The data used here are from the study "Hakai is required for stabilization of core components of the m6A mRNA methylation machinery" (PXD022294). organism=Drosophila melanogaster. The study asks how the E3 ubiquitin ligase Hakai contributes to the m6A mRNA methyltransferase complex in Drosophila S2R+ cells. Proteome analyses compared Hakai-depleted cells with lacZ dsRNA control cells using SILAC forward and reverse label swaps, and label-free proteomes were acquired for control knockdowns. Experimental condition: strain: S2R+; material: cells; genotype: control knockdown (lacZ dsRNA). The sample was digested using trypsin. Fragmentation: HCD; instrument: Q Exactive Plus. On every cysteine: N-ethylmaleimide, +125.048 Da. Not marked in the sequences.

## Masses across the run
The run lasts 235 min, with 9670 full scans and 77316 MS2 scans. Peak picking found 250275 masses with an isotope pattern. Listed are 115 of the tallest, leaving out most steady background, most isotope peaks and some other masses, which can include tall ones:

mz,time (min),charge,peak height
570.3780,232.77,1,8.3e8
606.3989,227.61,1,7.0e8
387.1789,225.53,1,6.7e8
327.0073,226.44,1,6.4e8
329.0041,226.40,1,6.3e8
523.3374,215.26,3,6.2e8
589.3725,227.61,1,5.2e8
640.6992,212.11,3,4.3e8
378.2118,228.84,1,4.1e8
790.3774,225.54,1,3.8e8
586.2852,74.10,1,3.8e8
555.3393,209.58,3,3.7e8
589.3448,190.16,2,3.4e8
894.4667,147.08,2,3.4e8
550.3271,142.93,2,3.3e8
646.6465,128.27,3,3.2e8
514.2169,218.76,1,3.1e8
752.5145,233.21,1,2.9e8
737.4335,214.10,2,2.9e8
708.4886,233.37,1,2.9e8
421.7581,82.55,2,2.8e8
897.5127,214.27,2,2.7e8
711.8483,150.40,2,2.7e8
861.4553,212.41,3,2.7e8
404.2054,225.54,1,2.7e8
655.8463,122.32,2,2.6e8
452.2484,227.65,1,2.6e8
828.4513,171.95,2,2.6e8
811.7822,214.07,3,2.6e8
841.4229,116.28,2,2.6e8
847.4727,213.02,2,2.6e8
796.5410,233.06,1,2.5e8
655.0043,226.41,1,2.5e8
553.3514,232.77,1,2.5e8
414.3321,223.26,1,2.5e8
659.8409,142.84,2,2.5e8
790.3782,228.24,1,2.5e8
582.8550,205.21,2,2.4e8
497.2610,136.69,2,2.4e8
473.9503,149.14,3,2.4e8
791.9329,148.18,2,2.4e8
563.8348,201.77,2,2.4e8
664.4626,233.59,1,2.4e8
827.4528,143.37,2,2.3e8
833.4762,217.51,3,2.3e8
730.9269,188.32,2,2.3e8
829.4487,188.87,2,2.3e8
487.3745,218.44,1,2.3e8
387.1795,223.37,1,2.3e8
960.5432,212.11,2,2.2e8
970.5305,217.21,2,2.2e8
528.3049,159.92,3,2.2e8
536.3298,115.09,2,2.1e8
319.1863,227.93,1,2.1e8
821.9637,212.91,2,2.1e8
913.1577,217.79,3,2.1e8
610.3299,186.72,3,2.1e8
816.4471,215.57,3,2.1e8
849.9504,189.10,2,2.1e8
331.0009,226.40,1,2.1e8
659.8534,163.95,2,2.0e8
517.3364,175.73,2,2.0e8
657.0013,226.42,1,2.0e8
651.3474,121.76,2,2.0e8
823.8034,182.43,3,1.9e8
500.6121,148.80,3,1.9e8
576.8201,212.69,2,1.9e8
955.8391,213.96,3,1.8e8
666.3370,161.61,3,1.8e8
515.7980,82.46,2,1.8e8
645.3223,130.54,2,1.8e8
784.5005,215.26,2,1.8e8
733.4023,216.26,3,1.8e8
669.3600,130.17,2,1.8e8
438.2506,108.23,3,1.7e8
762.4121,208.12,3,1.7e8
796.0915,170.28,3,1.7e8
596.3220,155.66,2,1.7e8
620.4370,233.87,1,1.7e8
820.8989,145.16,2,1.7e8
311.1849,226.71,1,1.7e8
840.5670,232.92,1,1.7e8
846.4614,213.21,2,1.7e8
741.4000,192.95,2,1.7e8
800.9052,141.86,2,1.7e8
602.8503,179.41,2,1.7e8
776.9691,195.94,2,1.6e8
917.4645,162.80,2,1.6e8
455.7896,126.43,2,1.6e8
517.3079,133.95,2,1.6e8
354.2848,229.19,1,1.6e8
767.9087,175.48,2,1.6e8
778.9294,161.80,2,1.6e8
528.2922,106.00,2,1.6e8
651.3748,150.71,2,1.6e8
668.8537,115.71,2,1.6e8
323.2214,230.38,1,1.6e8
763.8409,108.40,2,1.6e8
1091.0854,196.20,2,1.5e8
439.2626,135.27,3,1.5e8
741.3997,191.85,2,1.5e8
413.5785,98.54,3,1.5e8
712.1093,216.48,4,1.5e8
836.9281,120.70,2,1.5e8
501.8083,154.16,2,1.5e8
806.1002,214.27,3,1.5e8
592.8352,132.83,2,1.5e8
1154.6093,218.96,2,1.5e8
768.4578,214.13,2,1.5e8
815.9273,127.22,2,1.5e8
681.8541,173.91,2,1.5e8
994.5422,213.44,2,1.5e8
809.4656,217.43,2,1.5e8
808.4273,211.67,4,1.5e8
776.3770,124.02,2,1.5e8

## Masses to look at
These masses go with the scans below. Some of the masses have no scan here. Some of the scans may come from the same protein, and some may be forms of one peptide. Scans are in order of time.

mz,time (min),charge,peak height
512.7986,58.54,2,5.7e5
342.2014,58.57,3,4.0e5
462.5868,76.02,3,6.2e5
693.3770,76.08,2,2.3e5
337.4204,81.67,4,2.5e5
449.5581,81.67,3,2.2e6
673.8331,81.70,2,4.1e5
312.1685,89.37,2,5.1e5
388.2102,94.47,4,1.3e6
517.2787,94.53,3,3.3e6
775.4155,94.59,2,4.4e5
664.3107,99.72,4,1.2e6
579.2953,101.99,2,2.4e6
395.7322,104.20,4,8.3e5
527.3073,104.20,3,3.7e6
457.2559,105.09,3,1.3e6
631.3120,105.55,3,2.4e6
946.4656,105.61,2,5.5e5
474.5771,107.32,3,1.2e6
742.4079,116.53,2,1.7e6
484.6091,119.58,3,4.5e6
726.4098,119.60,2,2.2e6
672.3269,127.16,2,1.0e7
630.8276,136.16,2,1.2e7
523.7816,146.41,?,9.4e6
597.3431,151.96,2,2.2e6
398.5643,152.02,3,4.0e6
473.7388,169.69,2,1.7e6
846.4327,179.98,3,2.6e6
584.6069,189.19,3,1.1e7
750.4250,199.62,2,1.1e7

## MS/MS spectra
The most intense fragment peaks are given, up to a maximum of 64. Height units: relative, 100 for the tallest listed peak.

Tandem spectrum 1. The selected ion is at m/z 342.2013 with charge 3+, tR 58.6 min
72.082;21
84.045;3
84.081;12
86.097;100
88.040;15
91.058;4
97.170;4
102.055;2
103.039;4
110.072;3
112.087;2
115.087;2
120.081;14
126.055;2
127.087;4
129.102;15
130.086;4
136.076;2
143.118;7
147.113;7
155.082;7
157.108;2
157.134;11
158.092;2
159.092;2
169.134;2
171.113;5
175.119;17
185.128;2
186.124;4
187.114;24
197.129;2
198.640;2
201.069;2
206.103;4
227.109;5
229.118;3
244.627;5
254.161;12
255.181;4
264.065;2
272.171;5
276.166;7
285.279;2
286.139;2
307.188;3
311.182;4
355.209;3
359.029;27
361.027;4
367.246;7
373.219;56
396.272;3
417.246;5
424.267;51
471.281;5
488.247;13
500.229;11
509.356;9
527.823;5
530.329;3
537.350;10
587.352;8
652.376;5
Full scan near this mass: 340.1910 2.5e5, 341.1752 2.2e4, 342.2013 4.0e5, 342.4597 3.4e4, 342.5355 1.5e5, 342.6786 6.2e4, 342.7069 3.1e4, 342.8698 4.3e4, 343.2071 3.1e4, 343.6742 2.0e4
Peaks accounted for: y1 = 175.12, y2 = 276.17, y3 = 373.22, y3++ = 187.11, y4 = 488.25, y4++ = 244.63, b2 = 254.16, b3 = 367.25, b4 = 424.27, b5 = 537.35, b6 = 652.38, y1-H2O = 157.11, y1-NH3 = 158.09, y3-H2O = 355.21, a4 = 396.27, a5 = 509.36, int(LG-CO) = 143.12, int(LG) = 171.11, int(ID) = 229.12, int(GID) = 286.14, imm. L/I = 86.10, imm. D = 88.04, imm. R-NH3 = 112.09
Shortlist:
#1 RPLGIDPTR (99%)
Source protein: Serine/threonine-protein kinase Genghis Khan (gek, Q9W1B0)

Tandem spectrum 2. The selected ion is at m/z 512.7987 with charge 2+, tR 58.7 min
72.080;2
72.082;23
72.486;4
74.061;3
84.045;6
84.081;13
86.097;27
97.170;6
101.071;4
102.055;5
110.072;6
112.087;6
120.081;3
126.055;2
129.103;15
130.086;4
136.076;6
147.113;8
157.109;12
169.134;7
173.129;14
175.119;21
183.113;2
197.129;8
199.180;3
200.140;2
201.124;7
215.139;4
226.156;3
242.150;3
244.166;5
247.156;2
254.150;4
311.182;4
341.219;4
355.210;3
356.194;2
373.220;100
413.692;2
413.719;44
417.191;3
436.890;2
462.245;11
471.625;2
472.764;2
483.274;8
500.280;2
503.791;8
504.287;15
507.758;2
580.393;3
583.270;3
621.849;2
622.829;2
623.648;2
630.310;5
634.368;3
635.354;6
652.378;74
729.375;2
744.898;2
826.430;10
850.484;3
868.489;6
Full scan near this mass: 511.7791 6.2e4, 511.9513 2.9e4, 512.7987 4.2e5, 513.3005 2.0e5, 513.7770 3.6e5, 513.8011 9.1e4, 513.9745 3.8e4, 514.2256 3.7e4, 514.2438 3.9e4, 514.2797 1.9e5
The same neutral mass as scan 1, at another charge and at about the same time. Recurring here: scan 1's b6, y1 and y3.
Peaks accounted for: y1 = 175.12, y3 = 373.22, y8 = 868.49, b6 = 652.38, b8 = 850.48, y1-H2O = 157.11, y3-H2O = 355.21, y3-NH3 = 356.19, b6-H2O = 634.37, b6-NH3 = 635.35, precursor-H2O++ = 503.79, precursor-NH3++ = 504.29, imm. T = 74.06, imm. L/I = 86.10, imm. R-NH3 = 112.09
Shortlist:
#1 RPLGIDPTR (80%)
Source protein: Serine/threonine-protein kinase Genghis Khan (gek, Q9W1B0), if the peptide is right

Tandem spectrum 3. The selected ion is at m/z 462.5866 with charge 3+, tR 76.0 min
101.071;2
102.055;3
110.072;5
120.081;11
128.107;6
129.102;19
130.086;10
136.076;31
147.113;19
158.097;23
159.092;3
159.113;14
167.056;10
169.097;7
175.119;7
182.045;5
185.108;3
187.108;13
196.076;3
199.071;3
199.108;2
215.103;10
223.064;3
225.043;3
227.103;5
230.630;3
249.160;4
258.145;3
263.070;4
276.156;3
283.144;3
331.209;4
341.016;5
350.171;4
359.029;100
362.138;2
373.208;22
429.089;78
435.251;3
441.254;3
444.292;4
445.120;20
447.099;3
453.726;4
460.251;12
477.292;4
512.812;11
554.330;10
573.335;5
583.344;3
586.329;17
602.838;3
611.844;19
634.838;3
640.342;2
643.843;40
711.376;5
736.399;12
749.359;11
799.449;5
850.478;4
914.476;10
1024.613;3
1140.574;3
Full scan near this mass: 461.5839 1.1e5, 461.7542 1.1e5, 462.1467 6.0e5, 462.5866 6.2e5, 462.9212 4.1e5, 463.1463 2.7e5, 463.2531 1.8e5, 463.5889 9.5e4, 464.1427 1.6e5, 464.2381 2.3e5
Peaks accounted for: y1 = 147.11, y2 = 276.16, y3 = 373.21, y3++ = 187.11, y5 = 583.34, y8++ = 477.29, y9 = 1024.61, y9++ = 512.81, y10++ = 586.33, y11++ = 643.84, b2 = 215.10, b3 = 362.14, y1-H2O = 129.10, y1-NH3 = 130.09, y2-H2O = 258.15, y10-CH4SO++ = 554.33, y11-CH4SO++ = 611.84, y11-H2O++ = 634.84, precursor-CH4SO+++ = 441.25, imm. E = 102.06
Shortlist:
#1 VDM(+15.99)ATLRPIPEK (99%)
Source protein: IP17876p (CG8709, A2RVH5)

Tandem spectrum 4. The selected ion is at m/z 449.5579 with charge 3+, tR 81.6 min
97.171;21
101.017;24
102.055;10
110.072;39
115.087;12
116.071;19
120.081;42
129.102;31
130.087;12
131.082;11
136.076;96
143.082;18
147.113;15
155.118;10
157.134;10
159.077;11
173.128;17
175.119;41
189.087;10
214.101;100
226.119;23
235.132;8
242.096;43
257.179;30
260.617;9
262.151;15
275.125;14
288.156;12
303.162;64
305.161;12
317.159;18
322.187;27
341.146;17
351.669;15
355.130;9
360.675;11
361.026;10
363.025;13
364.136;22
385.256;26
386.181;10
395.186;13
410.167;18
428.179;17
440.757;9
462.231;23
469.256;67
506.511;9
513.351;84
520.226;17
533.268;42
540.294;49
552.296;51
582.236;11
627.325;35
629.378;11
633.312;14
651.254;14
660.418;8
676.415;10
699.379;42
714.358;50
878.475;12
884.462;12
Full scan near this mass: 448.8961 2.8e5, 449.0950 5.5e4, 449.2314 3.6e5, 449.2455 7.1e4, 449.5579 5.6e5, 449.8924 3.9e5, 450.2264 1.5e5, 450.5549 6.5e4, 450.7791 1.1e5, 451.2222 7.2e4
Peaks accounted for: y1 = 175.12, y2 = 322.19, y3 = 469.26, y3++ = 235.13, y4 = 540.29, y5 = 627.33, y6 = 714.36, y8 = 884.46, b2 = 189.09, b5 = 520.23, b5++ = 260.62, b6 = 633.31, b6++ = 317.16, b7++ = 360.68, y2-NH3 = 305.16, b7-H2O++ = 351.67, b8-H2O++ = 395.19, int(LSS) = 288.16, imm. H = 110.07, imm. F = 120.08
Shortlist:
#1 STHHGLSSAFFR (99%)
Source protein: Serine/threonine-protein kinase Genghis Khan (gek, Q9W1B0)

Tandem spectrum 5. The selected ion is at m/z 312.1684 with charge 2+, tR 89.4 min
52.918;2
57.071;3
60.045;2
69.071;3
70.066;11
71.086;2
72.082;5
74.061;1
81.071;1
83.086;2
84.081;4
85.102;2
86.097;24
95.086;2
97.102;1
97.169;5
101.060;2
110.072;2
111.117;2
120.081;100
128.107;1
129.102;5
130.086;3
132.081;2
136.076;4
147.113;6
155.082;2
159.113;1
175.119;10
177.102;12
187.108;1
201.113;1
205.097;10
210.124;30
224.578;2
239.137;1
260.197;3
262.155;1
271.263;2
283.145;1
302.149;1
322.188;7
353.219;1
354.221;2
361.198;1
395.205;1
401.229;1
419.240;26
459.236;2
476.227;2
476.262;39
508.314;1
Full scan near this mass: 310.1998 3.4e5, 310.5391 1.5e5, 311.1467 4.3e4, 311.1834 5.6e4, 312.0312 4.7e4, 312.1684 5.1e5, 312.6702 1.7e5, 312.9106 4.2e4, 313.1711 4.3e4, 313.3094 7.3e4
Peaks accounted for: none made
Shortlist: no peptide assigned

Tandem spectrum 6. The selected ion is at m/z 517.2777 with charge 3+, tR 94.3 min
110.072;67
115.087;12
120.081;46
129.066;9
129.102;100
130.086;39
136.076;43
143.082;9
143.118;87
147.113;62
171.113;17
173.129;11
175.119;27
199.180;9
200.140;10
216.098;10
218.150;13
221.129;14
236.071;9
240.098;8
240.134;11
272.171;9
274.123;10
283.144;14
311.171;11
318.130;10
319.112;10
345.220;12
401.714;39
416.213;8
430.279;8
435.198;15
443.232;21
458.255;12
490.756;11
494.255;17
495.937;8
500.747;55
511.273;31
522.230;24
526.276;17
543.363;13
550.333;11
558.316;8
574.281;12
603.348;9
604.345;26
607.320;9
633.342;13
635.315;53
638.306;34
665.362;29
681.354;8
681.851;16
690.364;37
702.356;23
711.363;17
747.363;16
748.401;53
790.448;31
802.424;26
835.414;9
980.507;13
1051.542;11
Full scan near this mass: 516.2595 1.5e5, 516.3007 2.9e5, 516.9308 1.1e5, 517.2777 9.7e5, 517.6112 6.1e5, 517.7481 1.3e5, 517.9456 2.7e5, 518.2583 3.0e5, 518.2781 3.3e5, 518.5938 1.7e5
Peaks accounted for: y1 = 147.11, y4 = 550.33, y5 = 665.36, y6 = 802.42, y6++ = 401.71, y7++ = 458.26, y9++ = 558.32, b3 = 435.20, b4 = 522.23, b5 = 635.32, b6 = 748.40, b7++ = 443.23, b8++ = 500.75, b9++ = 574.28, b10++ = 638.31, b11++ = 702.36, y1-H2O = 129.10, y1-NH3 = 130.09, y10-NH3++ = 607.32, precursor-H2O+++ = 511.27, imm. H = 110.07, imm. F = 120.08, imm. Y = 136.08
Shortlist:
#1 RYDSILHDFQKK (99%)
Source protein: Serine/threonine-protein kinase Genghis Khan (gek, Q9W1B0)

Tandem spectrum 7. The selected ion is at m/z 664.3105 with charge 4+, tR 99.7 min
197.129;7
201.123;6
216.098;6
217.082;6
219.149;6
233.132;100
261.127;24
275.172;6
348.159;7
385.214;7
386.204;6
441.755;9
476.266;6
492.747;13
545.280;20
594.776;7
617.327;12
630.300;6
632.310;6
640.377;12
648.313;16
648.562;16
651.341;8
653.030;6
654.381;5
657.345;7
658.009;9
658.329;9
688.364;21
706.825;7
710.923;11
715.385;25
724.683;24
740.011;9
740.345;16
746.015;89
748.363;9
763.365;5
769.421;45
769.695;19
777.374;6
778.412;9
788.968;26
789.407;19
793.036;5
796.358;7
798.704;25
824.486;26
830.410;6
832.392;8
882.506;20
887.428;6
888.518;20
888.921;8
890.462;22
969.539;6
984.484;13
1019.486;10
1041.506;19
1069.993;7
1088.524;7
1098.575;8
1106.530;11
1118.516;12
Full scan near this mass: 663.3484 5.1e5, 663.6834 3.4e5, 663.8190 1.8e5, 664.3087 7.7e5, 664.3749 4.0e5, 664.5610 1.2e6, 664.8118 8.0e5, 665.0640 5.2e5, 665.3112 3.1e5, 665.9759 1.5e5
Peaks accounted for: y4 = 545.28, y6 = 715.39, y7 = 830.41, y8 = 887.43, y9 = 984.48, y9++ = 492.75, y10 = 1041.51, y11++ = 594.78, y13++ = 706.83, y14++ = 763.37, y16++ = 888.92, y19++ = 1069.99, y20++ = 1118.52, y20+++ = 746.02, y21+++ = 769.70, y22+++ = 798.70, b2 = 261.13, b3 = 348.16, b2-CH4SO = 197.13, a2 = 233.13, precursor-CH4SO++++ = 648.31, int(IS) = 201.12, int(TN) = 216.10, precursor-CH4SO++++ isotope = 648.56
Shortlist:
#1 M(+15.99)ISAPTNFNHISHM(+15.99)GPGDGIQNQR (99%)
Source protein: Serine/threonine-protein kinase Genghis Khan (gek, Q9W1B0)

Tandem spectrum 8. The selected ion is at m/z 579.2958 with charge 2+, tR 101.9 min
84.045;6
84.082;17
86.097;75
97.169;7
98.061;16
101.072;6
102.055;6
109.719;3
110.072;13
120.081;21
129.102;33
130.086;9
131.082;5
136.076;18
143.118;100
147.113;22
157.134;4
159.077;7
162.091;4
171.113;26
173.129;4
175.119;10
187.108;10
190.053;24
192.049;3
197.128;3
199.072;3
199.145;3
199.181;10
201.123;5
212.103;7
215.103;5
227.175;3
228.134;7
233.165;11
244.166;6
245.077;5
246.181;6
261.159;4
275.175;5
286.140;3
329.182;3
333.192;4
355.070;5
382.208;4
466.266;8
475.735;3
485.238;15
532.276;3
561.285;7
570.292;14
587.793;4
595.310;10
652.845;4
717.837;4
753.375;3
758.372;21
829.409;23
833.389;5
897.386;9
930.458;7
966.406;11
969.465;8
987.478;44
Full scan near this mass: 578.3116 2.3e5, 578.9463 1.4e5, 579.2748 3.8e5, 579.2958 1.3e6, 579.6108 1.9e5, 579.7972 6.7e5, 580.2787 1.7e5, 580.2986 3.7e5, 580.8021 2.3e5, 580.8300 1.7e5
Peaks accounted for: y1 = 147.11, y2 = 246.18, y4 = 466.27, y5 = 595.31, y6 = 758.37, y7 = 829.41, y8 = 930.46, y9 = 987.48, b2 = 171.11, b3 = 228.13, b4 = 329.18, y1-H2O = 129.10, y1-NH3 = 130.09, y9-H2O = 969.47, y9-H2O++ = 485.24, b5-H2O = 382.21, a2 = 143.12, precursor-H2O++ = 570.29, int(GT-CO) = 131.08, int(GT) = 159.08, imm. E-H2O = 84.05, imm. K-NH3 = 84.08, imm. L/I = 86.10, imm. E = 102.06, imm. Y = 136.08
Shortlist:
#1 GIGTAYEGYVK (99%)
Source protein: Serine/threonine-protein kinase Genghis Khan (gek, Q9W1B0)

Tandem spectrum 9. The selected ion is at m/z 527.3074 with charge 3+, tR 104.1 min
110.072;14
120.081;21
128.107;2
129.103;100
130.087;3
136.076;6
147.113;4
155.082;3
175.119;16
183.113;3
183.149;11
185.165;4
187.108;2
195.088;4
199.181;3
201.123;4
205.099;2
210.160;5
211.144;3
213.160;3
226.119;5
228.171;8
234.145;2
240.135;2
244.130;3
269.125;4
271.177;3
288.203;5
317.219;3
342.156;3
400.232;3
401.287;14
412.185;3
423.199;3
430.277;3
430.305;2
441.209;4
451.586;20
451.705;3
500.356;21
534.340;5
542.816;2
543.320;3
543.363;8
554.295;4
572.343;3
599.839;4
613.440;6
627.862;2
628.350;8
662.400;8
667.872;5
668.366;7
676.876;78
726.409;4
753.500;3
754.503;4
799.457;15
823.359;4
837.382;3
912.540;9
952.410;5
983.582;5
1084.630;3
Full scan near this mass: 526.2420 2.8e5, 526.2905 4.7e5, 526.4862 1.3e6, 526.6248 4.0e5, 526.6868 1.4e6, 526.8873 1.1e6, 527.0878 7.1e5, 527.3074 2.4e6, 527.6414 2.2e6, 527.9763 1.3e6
Peaks accounted for: y1 = 175.12, y4 = 534.34, y5 = 662.40, y6 = 799.46, y6++ = 400.23, y7 = 912.54, y8 = 983.58, y9 = 1084.63, y9++ = 542.82, y10++ = 599.84, y11++ = 628.35, y12++ = 676.88, y12+++ = 451.59, y13++ = 726.41, b2 = 228.17, y12-H2O++ = 667.87, b2-H2O = 210.16, b2-NH3 = 211.14, b4-NH3++ = 183.11, b5-NH3++ = 240.14, int(PG) = 155.08, int(LV-CO) = 185.17, int(LV) = 213.16, int(PGN) = 269.13, int(PGNTA) = 441.21, int(PGNTAI) = 554.30, imm. H = 110.07, imm. F = 120.08, y9++ isotope = 543.32
Shortlist:
#1 KVPGNTAIHQFLVR (95%)
Source protein: Serine/threonine-protein kinase Genghis Khan (gek, Q9W1B0)

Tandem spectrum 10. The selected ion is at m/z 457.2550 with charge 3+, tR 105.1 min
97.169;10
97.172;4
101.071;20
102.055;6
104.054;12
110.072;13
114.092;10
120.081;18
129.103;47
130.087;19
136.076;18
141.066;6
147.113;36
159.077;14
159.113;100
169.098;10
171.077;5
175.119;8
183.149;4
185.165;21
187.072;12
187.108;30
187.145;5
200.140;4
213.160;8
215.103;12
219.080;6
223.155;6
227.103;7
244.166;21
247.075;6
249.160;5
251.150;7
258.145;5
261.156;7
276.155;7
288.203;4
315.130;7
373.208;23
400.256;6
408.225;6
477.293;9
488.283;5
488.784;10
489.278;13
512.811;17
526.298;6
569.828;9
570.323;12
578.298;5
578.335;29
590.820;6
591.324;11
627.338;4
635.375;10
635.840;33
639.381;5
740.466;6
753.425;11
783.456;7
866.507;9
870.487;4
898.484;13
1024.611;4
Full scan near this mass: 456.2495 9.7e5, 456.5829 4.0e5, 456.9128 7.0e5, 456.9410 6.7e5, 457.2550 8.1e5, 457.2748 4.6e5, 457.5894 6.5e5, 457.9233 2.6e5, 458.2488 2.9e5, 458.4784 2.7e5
Compared with scan 3, this peptide measures about 15.99 Da lighter. Recurring here: scan 3's b2, y1, y2, y3, y3++, y8++, y9 and y9++. Shifted by that mass, divided by the ion's charge: that scan's y10++ to 578.34, y11++ to 635.84.
Peaks accounted for: y1 = 147.11, y2 = 276.16, y3 = 373.21, y3++ = 187.11, y8++ = 477.29, y9 = 1024.61, y9++ = 512.81, y10++ = 578.34, y11++ = 635.84, b2 = 215.10, y1-H2O = 129.10, y1-NH3 = 130.09, y2-H2O = 258.15, y11-NH3++ = 627.34, imm. E = 102.06, imm. M = 104.05
Shortlist:
#1 VDMATLRPIPEK (99%)
Source protein: IP17876p (CG8709, A2RVH5)

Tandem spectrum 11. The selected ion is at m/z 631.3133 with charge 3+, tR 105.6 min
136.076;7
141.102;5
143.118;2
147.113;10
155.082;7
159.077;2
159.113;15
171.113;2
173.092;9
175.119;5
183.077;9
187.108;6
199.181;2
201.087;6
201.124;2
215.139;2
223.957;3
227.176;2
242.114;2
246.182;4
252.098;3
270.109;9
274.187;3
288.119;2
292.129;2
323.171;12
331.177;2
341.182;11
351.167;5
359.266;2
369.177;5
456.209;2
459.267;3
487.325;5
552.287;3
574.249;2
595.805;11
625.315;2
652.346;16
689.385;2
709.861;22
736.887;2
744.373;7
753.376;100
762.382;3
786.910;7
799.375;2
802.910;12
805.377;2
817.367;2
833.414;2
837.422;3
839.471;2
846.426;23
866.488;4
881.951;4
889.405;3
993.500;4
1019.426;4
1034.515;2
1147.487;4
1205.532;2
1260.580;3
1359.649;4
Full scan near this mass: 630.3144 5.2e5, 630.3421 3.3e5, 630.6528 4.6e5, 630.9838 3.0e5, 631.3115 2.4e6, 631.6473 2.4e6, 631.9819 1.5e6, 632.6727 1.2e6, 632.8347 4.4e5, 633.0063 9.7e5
Peaks accounted for: y1 = 147.11, y2 = 246.18, y3 = 359.27, y4 = 487.33, y6 = 689.39, y9++ = 552.29, y10++ = 595.81, y11++ = 652.35, y12++ = 709.86, y13++ = 753.38, y14++ = 802.91, y15++ = 846.43, y16++ = 881.95, b2 = 201.09, b3 = 288.12, y13-H2O++ = 744.37, y15-H2O++ = 837.42, b2-H2O = 183.08, b3-H2O = 270.11, b4-H2O = 369.18, b5-H2O = 456.21, a2 = 173.09, precursor-H2O+++ = 625.32, int(AS) = 159.08, int(SV-CO) = 159.11, int(SV) = 187.11, int(LS) = 201.12
Shortlist:
#1 EASVSDLSREESDQLVK (99%)
Source protein: Serine/threonine-protein kinase Genghis Khan (gek, Q9W1B0)

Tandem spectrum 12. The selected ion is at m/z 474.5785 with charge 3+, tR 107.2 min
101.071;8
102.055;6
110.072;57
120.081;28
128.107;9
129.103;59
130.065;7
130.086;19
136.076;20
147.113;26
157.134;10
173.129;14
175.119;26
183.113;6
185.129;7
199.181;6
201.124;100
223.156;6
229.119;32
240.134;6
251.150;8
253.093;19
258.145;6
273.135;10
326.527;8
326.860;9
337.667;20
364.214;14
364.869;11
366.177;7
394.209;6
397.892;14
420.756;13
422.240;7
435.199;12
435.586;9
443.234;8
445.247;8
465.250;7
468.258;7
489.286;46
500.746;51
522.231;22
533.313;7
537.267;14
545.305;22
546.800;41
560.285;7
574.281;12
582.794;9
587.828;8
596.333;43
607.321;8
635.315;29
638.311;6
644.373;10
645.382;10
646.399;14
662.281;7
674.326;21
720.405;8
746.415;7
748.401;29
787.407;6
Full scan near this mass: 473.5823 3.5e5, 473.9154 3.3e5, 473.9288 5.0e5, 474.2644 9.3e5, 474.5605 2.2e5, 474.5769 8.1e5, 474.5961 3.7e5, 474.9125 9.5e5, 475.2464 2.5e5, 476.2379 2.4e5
Compared with scan 6, the neutral mass is about 128.10 Da lighter. Shared peaks include scan 6's b4, b5, b6, b7++, b8++, b9++, b10++ and y1. Shifted by that mass, divided by the ion's charge: that scan's y4 to 422.24 (y3 here), y5 to 537.27 (y4 here), y6 to 674.33 (y5 here), y6++ to 337.67 (y5++ here), y7++ to 394.21 (y6++ here).
Peaks accounted for: y1 = 147.11, y3 = 422.24, y4 = 537.27, y5 = 674.33, y5++ = 337.67, y6 = 787.41, y6++ = 394.21, b3 = 435.20, b4 = 522.23, b5 = 635.32, b6 = 748.40, b7++ = 443.23, b8++ = 500.75, b9++ = 574.28, b10++ = 638.31, y1-H2O = 129.10, y1-NH3 = 130.09, y2-NH3 = 258.15, a5 = 607.32, a6 = 720.41, int(LHD) = 366.18, imm. Q = 101.07, imm. H = 110.07, imm. F = 120.08, imm. Y = 136.08
Shortlist:
#1 RYDSILHDFQK (99%)
Source protein: Serine/threonine-protein kinase Genghis Khan (gek, Q9W1B0)

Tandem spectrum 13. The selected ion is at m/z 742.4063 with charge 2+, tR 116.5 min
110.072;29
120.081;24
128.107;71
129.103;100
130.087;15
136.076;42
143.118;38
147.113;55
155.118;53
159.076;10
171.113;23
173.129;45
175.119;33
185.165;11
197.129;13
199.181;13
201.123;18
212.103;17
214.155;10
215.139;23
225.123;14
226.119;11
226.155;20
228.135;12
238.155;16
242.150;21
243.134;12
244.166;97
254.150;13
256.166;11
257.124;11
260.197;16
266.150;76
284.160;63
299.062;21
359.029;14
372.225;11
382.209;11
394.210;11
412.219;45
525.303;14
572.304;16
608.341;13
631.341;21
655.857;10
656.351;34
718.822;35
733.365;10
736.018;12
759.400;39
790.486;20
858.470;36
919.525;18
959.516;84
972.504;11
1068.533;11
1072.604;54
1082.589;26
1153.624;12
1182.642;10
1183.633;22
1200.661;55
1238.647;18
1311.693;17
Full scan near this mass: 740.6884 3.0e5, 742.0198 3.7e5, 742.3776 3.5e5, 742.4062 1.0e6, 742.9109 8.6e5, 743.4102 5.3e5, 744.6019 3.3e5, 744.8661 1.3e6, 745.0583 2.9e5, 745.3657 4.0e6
Peaks accounted for: y1 = 147.11, y2 = 244.17, y7 = 790.49, y8 = 919.53, y9 = 1082.59, y10 = 1153.62, y12 = 1311.69, y12++ = 656.35, b2 = 171.11, b3 = 228.14, b12 = 1238.65, y1-H2O = 129.10, y1-NH3 = 130.09, y2-H2O = 226.16, b5-H2O = 382.21, a2 = 143.12, imm. Y = 136.08
Shortlist:
#1 GIGTAYEGYVKVPK as its M+2 isotope (99%)
Source protein: Serine/threonine-protein kinase Genghis Khan (gek, Q9W1B0)

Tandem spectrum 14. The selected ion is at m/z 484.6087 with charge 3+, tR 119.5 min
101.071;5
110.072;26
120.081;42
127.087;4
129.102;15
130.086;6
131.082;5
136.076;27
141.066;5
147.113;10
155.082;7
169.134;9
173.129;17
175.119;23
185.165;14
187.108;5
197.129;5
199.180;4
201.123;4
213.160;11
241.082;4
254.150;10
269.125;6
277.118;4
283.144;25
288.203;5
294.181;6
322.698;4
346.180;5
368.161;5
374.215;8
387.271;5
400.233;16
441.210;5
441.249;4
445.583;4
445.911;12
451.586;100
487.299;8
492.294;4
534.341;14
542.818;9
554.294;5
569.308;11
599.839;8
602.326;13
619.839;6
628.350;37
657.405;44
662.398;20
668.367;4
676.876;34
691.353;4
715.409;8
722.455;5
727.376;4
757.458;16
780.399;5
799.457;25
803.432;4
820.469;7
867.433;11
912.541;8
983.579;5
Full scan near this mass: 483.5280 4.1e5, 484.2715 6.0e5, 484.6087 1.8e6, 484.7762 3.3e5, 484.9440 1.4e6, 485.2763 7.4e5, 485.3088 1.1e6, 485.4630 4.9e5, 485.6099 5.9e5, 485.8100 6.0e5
Compared with scan 9, this peptide measures about 128.10 Da lighter. The peaks in common include scan 9's y6++, y7, y8, y9++, y10++, y11++, y12++ and y12+++.
Peaks accounted for: y1 = 175.12, y3 = 387.27, y4 = 534.34, y5 = 662.40, y6 = 799.46, y6++ = 400.23, y7 = 912.54, y8 = 983.58, y8++ = 492.29, y9++ = 542.82, y10++ = 599.84, y11++ = 628.35, y12++ = 676.88, y12+++ = 451.59, b2 = 197.13, b3 = 254.15, y11-NH3++ = 619.84, y12-NH3++ = 668.37, a2 = 169.13, int(PGN) = 269.13, int(PGNTA) = 441.21, int(PGNTAI) = 554.29, imm. Q = 101.07, imm. H = 110.07, imm. F = 120.08
Shortlist:
#1 VPGNTAIHQFLVR (99%)
Source protein: Serine/threonine-protein kinase Genghis Khan (gek, Q9W1B0)

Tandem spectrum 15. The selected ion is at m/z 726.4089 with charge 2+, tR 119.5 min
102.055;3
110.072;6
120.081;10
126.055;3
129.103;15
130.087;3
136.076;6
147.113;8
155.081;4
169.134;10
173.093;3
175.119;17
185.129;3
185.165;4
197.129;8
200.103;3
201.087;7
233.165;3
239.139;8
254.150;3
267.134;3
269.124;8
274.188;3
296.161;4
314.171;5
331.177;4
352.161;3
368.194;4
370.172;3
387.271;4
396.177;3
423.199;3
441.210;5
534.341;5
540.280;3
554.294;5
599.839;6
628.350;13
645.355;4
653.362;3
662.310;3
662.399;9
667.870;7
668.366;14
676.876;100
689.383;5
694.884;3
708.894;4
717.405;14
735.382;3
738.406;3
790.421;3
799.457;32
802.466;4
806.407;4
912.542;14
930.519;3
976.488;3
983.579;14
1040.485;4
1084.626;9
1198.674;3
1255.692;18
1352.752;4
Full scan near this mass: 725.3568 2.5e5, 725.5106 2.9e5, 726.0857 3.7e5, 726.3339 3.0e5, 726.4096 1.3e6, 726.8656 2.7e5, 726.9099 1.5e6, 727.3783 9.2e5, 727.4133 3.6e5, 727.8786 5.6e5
The same neutral mass as scan 14, in a different charge state and at about the same time. Shared peaks include scan 14's y4, y5, y6, y7, y8, y10++, y11++ and y12++.
Peaks accounted for: y1 = 175.12, y2 = 274.19, y3 = 387.27, y4 = 534.34, y5 = 662.40, y6 = 799.46, y7 = 912.54, y8 = 983.58, y9 = 1084.63, y10 = 1198.67, y10++ = 599.84, y11 = 1255.69, y11++ = 628.35, y12 = 1352.75, y12++ = 676.88, b2 = 197.13, b3 = 254.15, b4 = 368.19, b6 = 540.28, b7 = 653.36, b8 = 790.42, y12-H2O++ = 667.87, y12-NH3++ = 668.37, a2 = 169.13, precursor-H2O++ = 717.41, int(PG) = 155.08, int(TA) = 173.09, int(AI) = 185.13, int(PGN) = 269.12, int(PGNT) = 370.17, int(PGNTA) = 441.21, int(PGNTAI) = 554.29, imm. H = 110.07, imm. F = 120.08
Shortlist:
#1 VPGNTAIHQFLVR (99%)
Source protein: Serine/threonine-protein kinase Genghis Khan (gek, Q9W1B0)

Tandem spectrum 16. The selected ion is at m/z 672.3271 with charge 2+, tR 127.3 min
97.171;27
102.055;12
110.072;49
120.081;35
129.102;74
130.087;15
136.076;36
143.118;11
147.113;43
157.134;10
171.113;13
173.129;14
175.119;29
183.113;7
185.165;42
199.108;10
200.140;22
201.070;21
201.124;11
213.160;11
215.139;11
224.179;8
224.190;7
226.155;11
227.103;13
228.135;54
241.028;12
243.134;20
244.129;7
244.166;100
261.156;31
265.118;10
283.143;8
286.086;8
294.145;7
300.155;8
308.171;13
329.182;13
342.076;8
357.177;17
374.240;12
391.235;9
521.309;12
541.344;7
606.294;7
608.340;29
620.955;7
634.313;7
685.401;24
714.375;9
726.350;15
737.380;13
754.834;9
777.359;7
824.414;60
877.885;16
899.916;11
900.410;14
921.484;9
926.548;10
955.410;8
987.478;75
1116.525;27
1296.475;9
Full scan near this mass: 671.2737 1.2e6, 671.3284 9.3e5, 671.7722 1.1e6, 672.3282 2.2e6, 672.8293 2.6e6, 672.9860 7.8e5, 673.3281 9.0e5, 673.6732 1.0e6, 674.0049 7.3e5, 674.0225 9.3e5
Peaks accounted for: y1 = 147.11, y2 = 261.16, y3 = 374.24, y4 = 521.31, y5 = 608.34, y6 = 737.38, y7 = 824.41, y8 = 987.48, y9 = 1116.53, b3 = 228.14, b4 = 357.18, y1-H2O = 129.10, y1-NH3 = 130.09, y2-NH3 = 244.13, a3 = 200.14, a4 = 329.18, int(GLE) = 300.16, imm. E = 102.06, imm. F = 120.08, imm. Y = 136.08
Shortlist:
#1 GGLEYSESFLNK (99%)
Source protein: Serine/threonine-protein kinase Genghis Khan (gek, Q9W1B0)

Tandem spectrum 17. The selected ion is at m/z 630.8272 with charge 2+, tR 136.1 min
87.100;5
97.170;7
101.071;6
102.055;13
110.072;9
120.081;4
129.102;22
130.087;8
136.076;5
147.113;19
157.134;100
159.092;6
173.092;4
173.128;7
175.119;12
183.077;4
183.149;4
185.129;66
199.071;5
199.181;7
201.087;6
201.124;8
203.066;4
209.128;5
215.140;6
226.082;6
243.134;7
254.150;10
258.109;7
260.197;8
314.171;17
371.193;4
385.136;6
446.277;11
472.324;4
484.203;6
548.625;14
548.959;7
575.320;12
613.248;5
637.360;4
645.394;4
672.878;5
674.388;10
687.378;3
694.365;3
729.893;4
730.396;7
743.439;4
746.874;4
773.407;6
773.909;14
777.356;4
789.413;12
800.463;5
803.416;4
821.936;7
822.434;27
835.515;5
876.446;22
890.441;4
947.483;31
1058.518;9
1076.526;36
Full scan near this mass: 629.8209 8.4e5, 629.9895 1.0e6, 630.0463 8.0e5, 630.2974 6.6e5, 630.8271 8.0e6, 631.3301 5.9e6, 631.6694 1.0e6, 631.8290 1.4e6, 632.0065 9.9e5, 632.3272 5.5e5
Peaks accounted for: y1 = 147.11, y2 = 260.20, y3 = 446.28, y4 = 575.32, y5 = 674.39, y6 = 789.41, y7 = 876.45, y8 = 947.48, y9 = 1076.53, b2 = 185.13, b3 = 314.17, y1-H2O = 129.10, y1-NH3 = 130.09, y9-H2O = 1058.52, a2 = 157.13, int(EA-CO) = 173.09, int(EA-H2O) = 183.08, int(EA) = 201.09, int(SD) = 203.07, int(LE-CO) = 215.14, int(LE) = 243.13, imm. E = 102.06, imm. W = 159.09
Shortlist:
#1 ALEASDVEWIK (99%)
Source protein: Serine/threonine-protein kinase Genghis Khan (gek, Q9W1B0)

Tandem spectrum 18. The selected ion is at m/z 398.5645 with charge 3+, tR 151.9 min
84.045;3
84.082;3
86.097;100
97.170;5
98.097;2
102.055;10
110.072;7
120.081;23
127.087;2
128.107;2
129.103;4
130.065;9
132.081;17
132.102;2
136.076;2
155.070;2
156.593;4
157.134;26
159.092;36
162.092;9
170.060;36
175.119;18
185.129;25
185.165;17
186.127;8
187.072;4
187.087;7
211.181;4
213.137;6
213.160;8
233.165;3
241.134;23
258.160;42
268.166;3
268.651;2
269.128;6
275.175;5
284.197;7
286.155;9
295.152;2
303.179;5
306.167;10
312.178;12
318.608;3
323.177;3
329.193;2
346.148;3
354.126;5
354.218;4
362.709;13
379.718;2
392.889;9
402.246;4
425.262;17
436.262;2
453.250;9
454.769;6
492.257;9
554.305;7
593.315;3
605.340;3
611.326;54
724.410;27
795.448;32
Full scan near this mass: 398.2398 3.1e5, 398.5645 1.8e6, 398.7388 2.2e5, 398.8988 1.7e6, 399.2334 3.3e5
Peaks accounted for: y1 = 175.12, y2 = 312.18, y2++ = 156.59, y3 = 425.26, y3++ = 213.14, y4 = 554.31, y5 = 611.33, y5++ = 306.17, y6 = 724.41, y6++ = 362.71, y7 = 795.45, y8++ = 454.77, b2 = 286.16, y2-NH3 = 295.15, y4-H2O++ = 268.65, y5-H2O = 593.32, a2 = 258.16, precursor-NH3+++ = 392.89, int(IA-CO) = 157.13, int(IA) = 185.13, int(VI-CO) = 185.17, int(GE) = 187.07, int(VI) = 213.16, int(VIA) = 284.20, imm. E-H2O = 84.05, imm. L/I = 86.10, imm. E = 102.06, imm. H = 110.07, imm. W = 159.09
Shortlist:
#1 WVIALGELHR (99%)
Source protein: Serine/threonine-protein kinase Genghis Khan (gek, Q9W1B0)

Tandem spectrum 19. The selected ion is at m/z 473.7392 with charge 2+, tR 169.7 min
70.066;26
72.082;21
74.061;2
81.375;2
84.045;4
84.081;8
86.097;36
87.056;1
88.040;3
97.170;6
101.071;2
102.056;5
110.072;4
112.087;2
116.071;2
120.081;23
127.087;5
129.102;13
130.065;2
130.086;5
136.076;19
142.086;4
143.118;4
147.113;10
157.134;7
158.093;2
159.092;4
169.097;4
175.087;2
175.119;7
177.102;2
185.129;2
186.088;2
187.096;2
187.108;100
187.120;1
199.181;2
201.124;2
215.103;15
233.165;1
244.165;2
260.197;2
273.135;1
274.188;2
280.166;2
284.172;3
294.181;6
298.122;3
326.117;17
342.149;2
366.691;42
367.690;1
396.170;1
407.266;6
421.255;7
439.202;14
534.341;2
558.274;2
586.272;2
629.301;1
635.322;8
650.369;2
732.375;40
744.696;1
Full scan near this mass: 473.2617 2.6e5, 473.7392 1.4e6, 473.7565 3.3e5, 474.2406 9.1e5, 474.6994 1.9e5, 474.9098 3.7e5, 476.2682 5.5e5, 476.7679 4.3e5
Peaks accounted for: y1 = 147.11, y2 = 294.18, y3 = 407.27, y4 = 635.32, y5 = 732.38, y5++ = 366.69, b2 = 215.10, y1-H2O = 129.10, y1-NH3 = 130.09, a1 = 88.04, a2 = 187.11, int(PC-CO) = 298.12, int(PC) = 326.12, int(CI) = 342.15, int(PCI) = 439.20, int(PCIF) = 586.27, imm. P = 70.07, imm. V = 72.08, imm. K-NH3 = 84.08, imm. L/I = 86.10, imm. F = 120.08
Shortlist:
#1 DVPCIFK (99%)
Source protein: Serine/threonine-protein kinase Genghis Khan (gek, Q9W1B0)

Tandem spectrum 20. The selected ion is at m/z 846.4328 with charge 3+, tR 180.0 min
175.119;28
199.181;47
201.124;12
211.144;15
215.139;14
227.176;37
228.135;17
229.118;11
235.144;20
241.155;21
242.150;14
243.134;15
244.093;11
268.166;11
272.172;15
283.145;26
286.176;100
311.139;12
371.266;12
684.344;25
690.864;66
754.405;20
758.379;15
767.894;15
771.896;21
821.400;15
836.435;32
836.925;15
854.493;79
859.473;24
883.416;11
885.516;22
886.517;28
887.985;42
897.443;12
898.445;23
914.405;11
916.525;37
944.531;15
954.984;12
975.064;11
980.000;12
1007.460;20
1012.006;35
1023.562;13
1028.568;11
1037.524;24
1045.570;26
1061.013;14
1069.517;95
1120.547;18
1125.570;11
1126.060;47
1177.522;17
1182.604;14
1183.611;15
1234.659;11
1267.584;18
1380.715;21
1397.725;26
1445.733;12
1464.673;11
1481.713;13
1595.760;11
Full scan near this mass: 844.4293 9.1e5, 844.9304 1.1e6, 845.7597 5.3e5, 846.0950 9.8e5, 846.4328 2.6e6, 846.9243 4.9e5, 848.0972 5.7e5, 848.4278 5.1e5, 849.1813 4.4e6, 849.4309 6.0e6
Peaks accounted for: y7 = 821.40, y9 = 1007.46, y10 = 1120.55, y11 = 1267.58, y13 = 1481.71, y14 = 1595.76, y16++ = 898.45, y17++ = 954.98, y19++ = 1012.01, y20++ = 1069.52, y21++ = 1126.06, y22++ = 1182.60, b3 = 286.18, y19-CH4SO++ = 980.00, y20-CH4SO++ = 1037.52, y20-NH3++ = 1061.01, b3-H2O = 268.17, int(GGL) = 228.14
Shortlist:
#1 TALIDGGLSLNTLM(+15.99)LADNESEKSK as its M+1 isotope (99%)
Source protein: Serine/threonine-protein kinase Genghis Khan (gek, Q9W1B0)

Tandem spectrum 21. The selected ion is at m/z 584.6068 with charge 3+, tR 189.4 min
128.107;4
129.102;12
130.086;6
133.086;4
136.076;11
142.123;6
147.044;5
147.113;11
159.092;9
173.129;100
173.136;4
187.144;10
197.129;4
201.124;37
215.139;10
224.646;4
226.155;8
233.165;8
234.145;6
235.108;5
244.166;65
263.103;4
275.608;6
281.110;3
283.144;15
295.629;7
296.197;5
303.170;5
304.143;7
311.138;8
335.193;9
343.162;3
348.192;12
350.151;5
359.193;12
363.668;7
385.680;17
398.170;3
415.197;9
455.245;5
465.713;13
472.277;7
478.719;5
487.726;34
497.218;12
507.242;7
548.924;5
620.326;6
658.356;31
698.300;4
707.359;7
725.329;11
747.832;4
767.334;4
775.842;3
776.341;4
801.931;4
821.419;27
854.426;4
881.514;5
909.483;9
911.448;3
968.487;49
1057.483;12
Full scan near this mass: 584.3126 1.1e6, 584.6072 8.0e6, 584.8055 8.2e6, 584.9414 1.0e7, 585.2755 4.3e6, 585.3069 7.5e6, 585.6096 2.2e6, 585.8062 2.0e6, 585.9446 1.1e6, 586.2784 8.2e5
Peaks accounted for: none made
Shortlist: unidentified

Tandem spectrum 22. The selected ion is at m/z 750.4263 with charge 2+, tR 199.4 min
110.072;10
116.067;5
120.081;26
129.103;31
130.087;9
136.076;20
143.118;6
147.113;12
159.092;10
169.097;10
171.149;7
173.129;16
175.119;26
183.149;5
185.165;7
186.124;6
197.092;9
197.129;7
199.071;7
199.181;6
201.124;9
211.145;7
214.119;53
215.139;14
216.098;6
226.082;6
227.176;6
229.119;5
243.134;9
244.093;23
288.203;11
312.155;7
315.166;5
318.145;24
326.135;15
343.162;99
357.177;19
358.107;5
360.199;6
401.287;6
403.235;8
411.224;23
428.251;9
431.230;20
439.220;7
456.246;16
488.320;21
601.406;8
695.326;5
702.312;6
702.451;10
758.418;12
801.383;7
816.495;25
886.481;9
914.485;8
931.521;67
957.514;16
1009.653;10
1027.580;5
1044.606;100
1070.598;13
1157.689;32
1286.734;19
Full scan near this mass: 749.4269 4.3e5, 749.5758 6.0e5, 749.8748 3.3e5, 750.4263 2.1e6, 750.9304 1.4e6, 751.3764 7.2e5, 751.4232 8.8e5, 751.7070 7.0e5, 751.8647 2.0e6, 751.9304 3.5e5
Peaks accounted for: y1 = 175.12, y2 = 288.20, y3 = 401.29, y4 = 488.32, y5 = 601.41, y6 = 702.45, y7 = 816.50, y8 = 931.52, y9 = 1044.61, y10 = 1157.69, y11 = 1286.73, b2 = 214.12, b3 = 343.16, b4 = 456.25, y9-NH3 = 1027.58, b2-NH3 = 197.09, b3-NH3 = 326.14, b4-NH3 = 439.22, a2 = 186.12, a3 = 315.17, a4 = 428.25, int(LS-CO) = 173.13, int(TL-H2O) = 197.13, int(IL-CO) = 199.18, int(LS) = 201.12, int(TL) = 215.14, int(NT) = 216.10, int(NE-H2O) = 226.08, int(IL) = 227.18, int(LD) = 229.12, int(EI) = 243.13, int(NE) = 244.09, int(NEI) = 357.18
Shortlist:
#1 VNEILDNTLSLIR (99%)
Source protein: Serine/threonine-protein kinase Genghis Khan (gek, Q9W1B0)

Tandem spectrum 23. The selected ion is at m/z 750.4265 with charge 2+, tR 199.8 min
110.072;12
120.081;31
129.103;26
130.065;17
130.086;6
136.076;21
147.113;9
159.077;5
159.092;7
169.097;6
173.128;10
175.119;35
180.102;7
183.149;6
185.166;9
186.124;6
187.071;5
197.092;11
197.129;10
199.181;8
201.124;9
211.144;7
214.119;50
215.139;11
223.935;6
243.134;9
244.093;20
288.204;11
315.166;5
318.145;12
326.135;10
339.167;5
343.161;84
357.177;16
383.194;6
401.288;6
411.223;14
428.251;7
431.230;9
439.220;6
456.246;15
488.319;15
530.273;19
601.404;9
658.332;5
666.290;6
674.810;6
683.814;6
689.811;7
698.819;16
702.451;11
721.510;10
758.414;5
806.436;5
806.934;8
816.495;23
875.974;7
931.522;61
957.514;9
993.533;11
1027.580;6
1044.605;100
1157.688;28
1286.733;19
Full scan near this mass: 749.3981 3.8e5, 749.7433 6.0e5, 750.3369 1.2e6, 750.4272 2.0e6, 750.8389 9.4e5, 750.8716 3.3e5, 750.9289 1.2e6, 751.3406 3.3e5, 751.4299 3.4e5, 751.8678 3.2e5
The same precursor as scan 22 and at about the same time. Recurring here: that scan's y4, y5, y6, y7, y8, y9, y10 and y11.
Peaks accounted for: y1 = 175.12, y2 = 288.20, y3 = 401.29, y4 = 488.32, y5 = 601.40, y6 = 702.45, y7 = 816.50, y8 = 931.52, y9 = 1044.61, y10 = 1157.69, y11 = 1286.73, b2 = 214.12, b3 = 343.16, b4 = 456.25, y9-NH3 = 1027.58, b2-NH3 = 197.09, b3-NH3 = 326.14, b4-NH3 = 439.22, a2 = 186.12, a3 = 315.17, a4 = 428.25, int(LS-CO) = 173.13, int(TL-H2O) = 197.13, int(LS) = 201.12, int(TL) = 215.14, int(EI) = 243.13, int(NE) = 244.09, int(NEI-H2O) = 339.17, int(NEI) = 357.18
Shortlist:
#1 VNEILDNTLSLIR (99%)
Source protein: Serine/threonine-protein kinase Genghis Khan (gek, Q9W1B0)

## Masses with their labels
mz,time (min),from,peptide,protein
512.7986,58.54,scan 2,RPLGIDPTR (uncertain),"gek, if the peptide is right"
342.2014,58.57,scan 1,RPLGIDPTR,gek
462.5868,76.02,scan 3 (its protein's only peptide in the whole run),VDM(+15.99)ATLRPIPEK,IP17876p (A2RVH5) (rests on one peptide)
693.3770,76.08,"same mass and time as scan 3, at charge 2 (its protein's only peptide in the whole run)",VDM(+15.99)ATLRPIPEK,IP17876p (A2RVH5) (rests on one peptide)
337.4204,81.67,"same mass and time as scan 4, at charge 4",STHHGLSSAFFR,gek
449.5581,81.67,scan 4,STHHGLSSAFFR,gek
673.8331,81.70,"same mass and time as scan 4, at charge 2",STHHGLSSAFFR,gek
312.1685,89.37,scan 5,unknown,-
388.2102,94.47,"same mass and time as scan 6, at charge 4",RYDSILHDFQKK,gek
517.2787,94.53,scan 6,RYDSILHDFQKK,gek
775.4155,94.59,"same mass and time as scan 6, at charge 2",RYDSILHDFQKK,gek
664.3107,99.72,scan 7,M(+15.99)ISAPTNFNHISHM(+15.99)GPGDGIQNQR,gek
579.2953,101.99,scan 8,GIGTAYEGYVK,gek
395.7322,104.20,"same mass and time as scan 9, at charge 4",KVPGNTAIHQFLVR,gek
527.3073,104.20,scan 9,KVPGNTAIHQFLVR,gek
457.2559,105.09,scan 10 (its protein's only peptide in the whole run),VDMATLRPIPEK,IP17876p (A2RVH5) (rests on one peptide)
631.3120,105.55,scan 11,EASVSDLSREESDQLVK,gek
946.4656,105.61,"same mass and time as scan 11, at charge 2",EASVSDLSREESDQLVK,gek
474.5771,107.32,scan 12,RYDSILHDFQK,gek
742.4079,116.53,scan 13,GIGTAYEGYVKVPK as its M+2 isotope,gek
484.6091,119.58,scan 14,VPGNTAIHQFLVR,gek
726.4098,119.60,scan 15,VPGNTAIHQFLVR,gek
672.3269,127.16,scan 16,GGLEYSESFLNK,gek
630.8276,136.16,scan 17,ALEASDVEWIK,gek
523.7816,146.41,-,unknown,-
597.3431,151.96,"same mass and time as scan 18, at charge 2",WVIALGELHR,gek
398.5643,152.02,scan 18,WVIALGELHR,gek
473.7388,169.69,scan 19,DVPCIFK,gek
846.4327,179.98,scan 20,TALIDGGLSLNTLM(+15.99)LADNESEKSK as its M+1 isotope,gek
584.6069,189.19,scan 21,unknown,-
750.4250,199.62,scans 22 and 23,VNEILDNTLSLIR,gek

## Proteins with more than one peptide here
- Scans 1, 4, 6, 7, 8, 9, 11, 12, 13, 14, 15, 16, 17, 18, 19, 20, 22 and 23: 16 peptides of Serine/threonine-protein kinase Genghis Khan (gek, Q9W1B0). These scans cover residues 861-872, 882-905, 961-977, 982-995, 1048-1070, 1135-1141, 1144-1177, 1192-1204, 1273-1283 and 1545-1568 of its 1637 residues. Scan 2 may belong here too.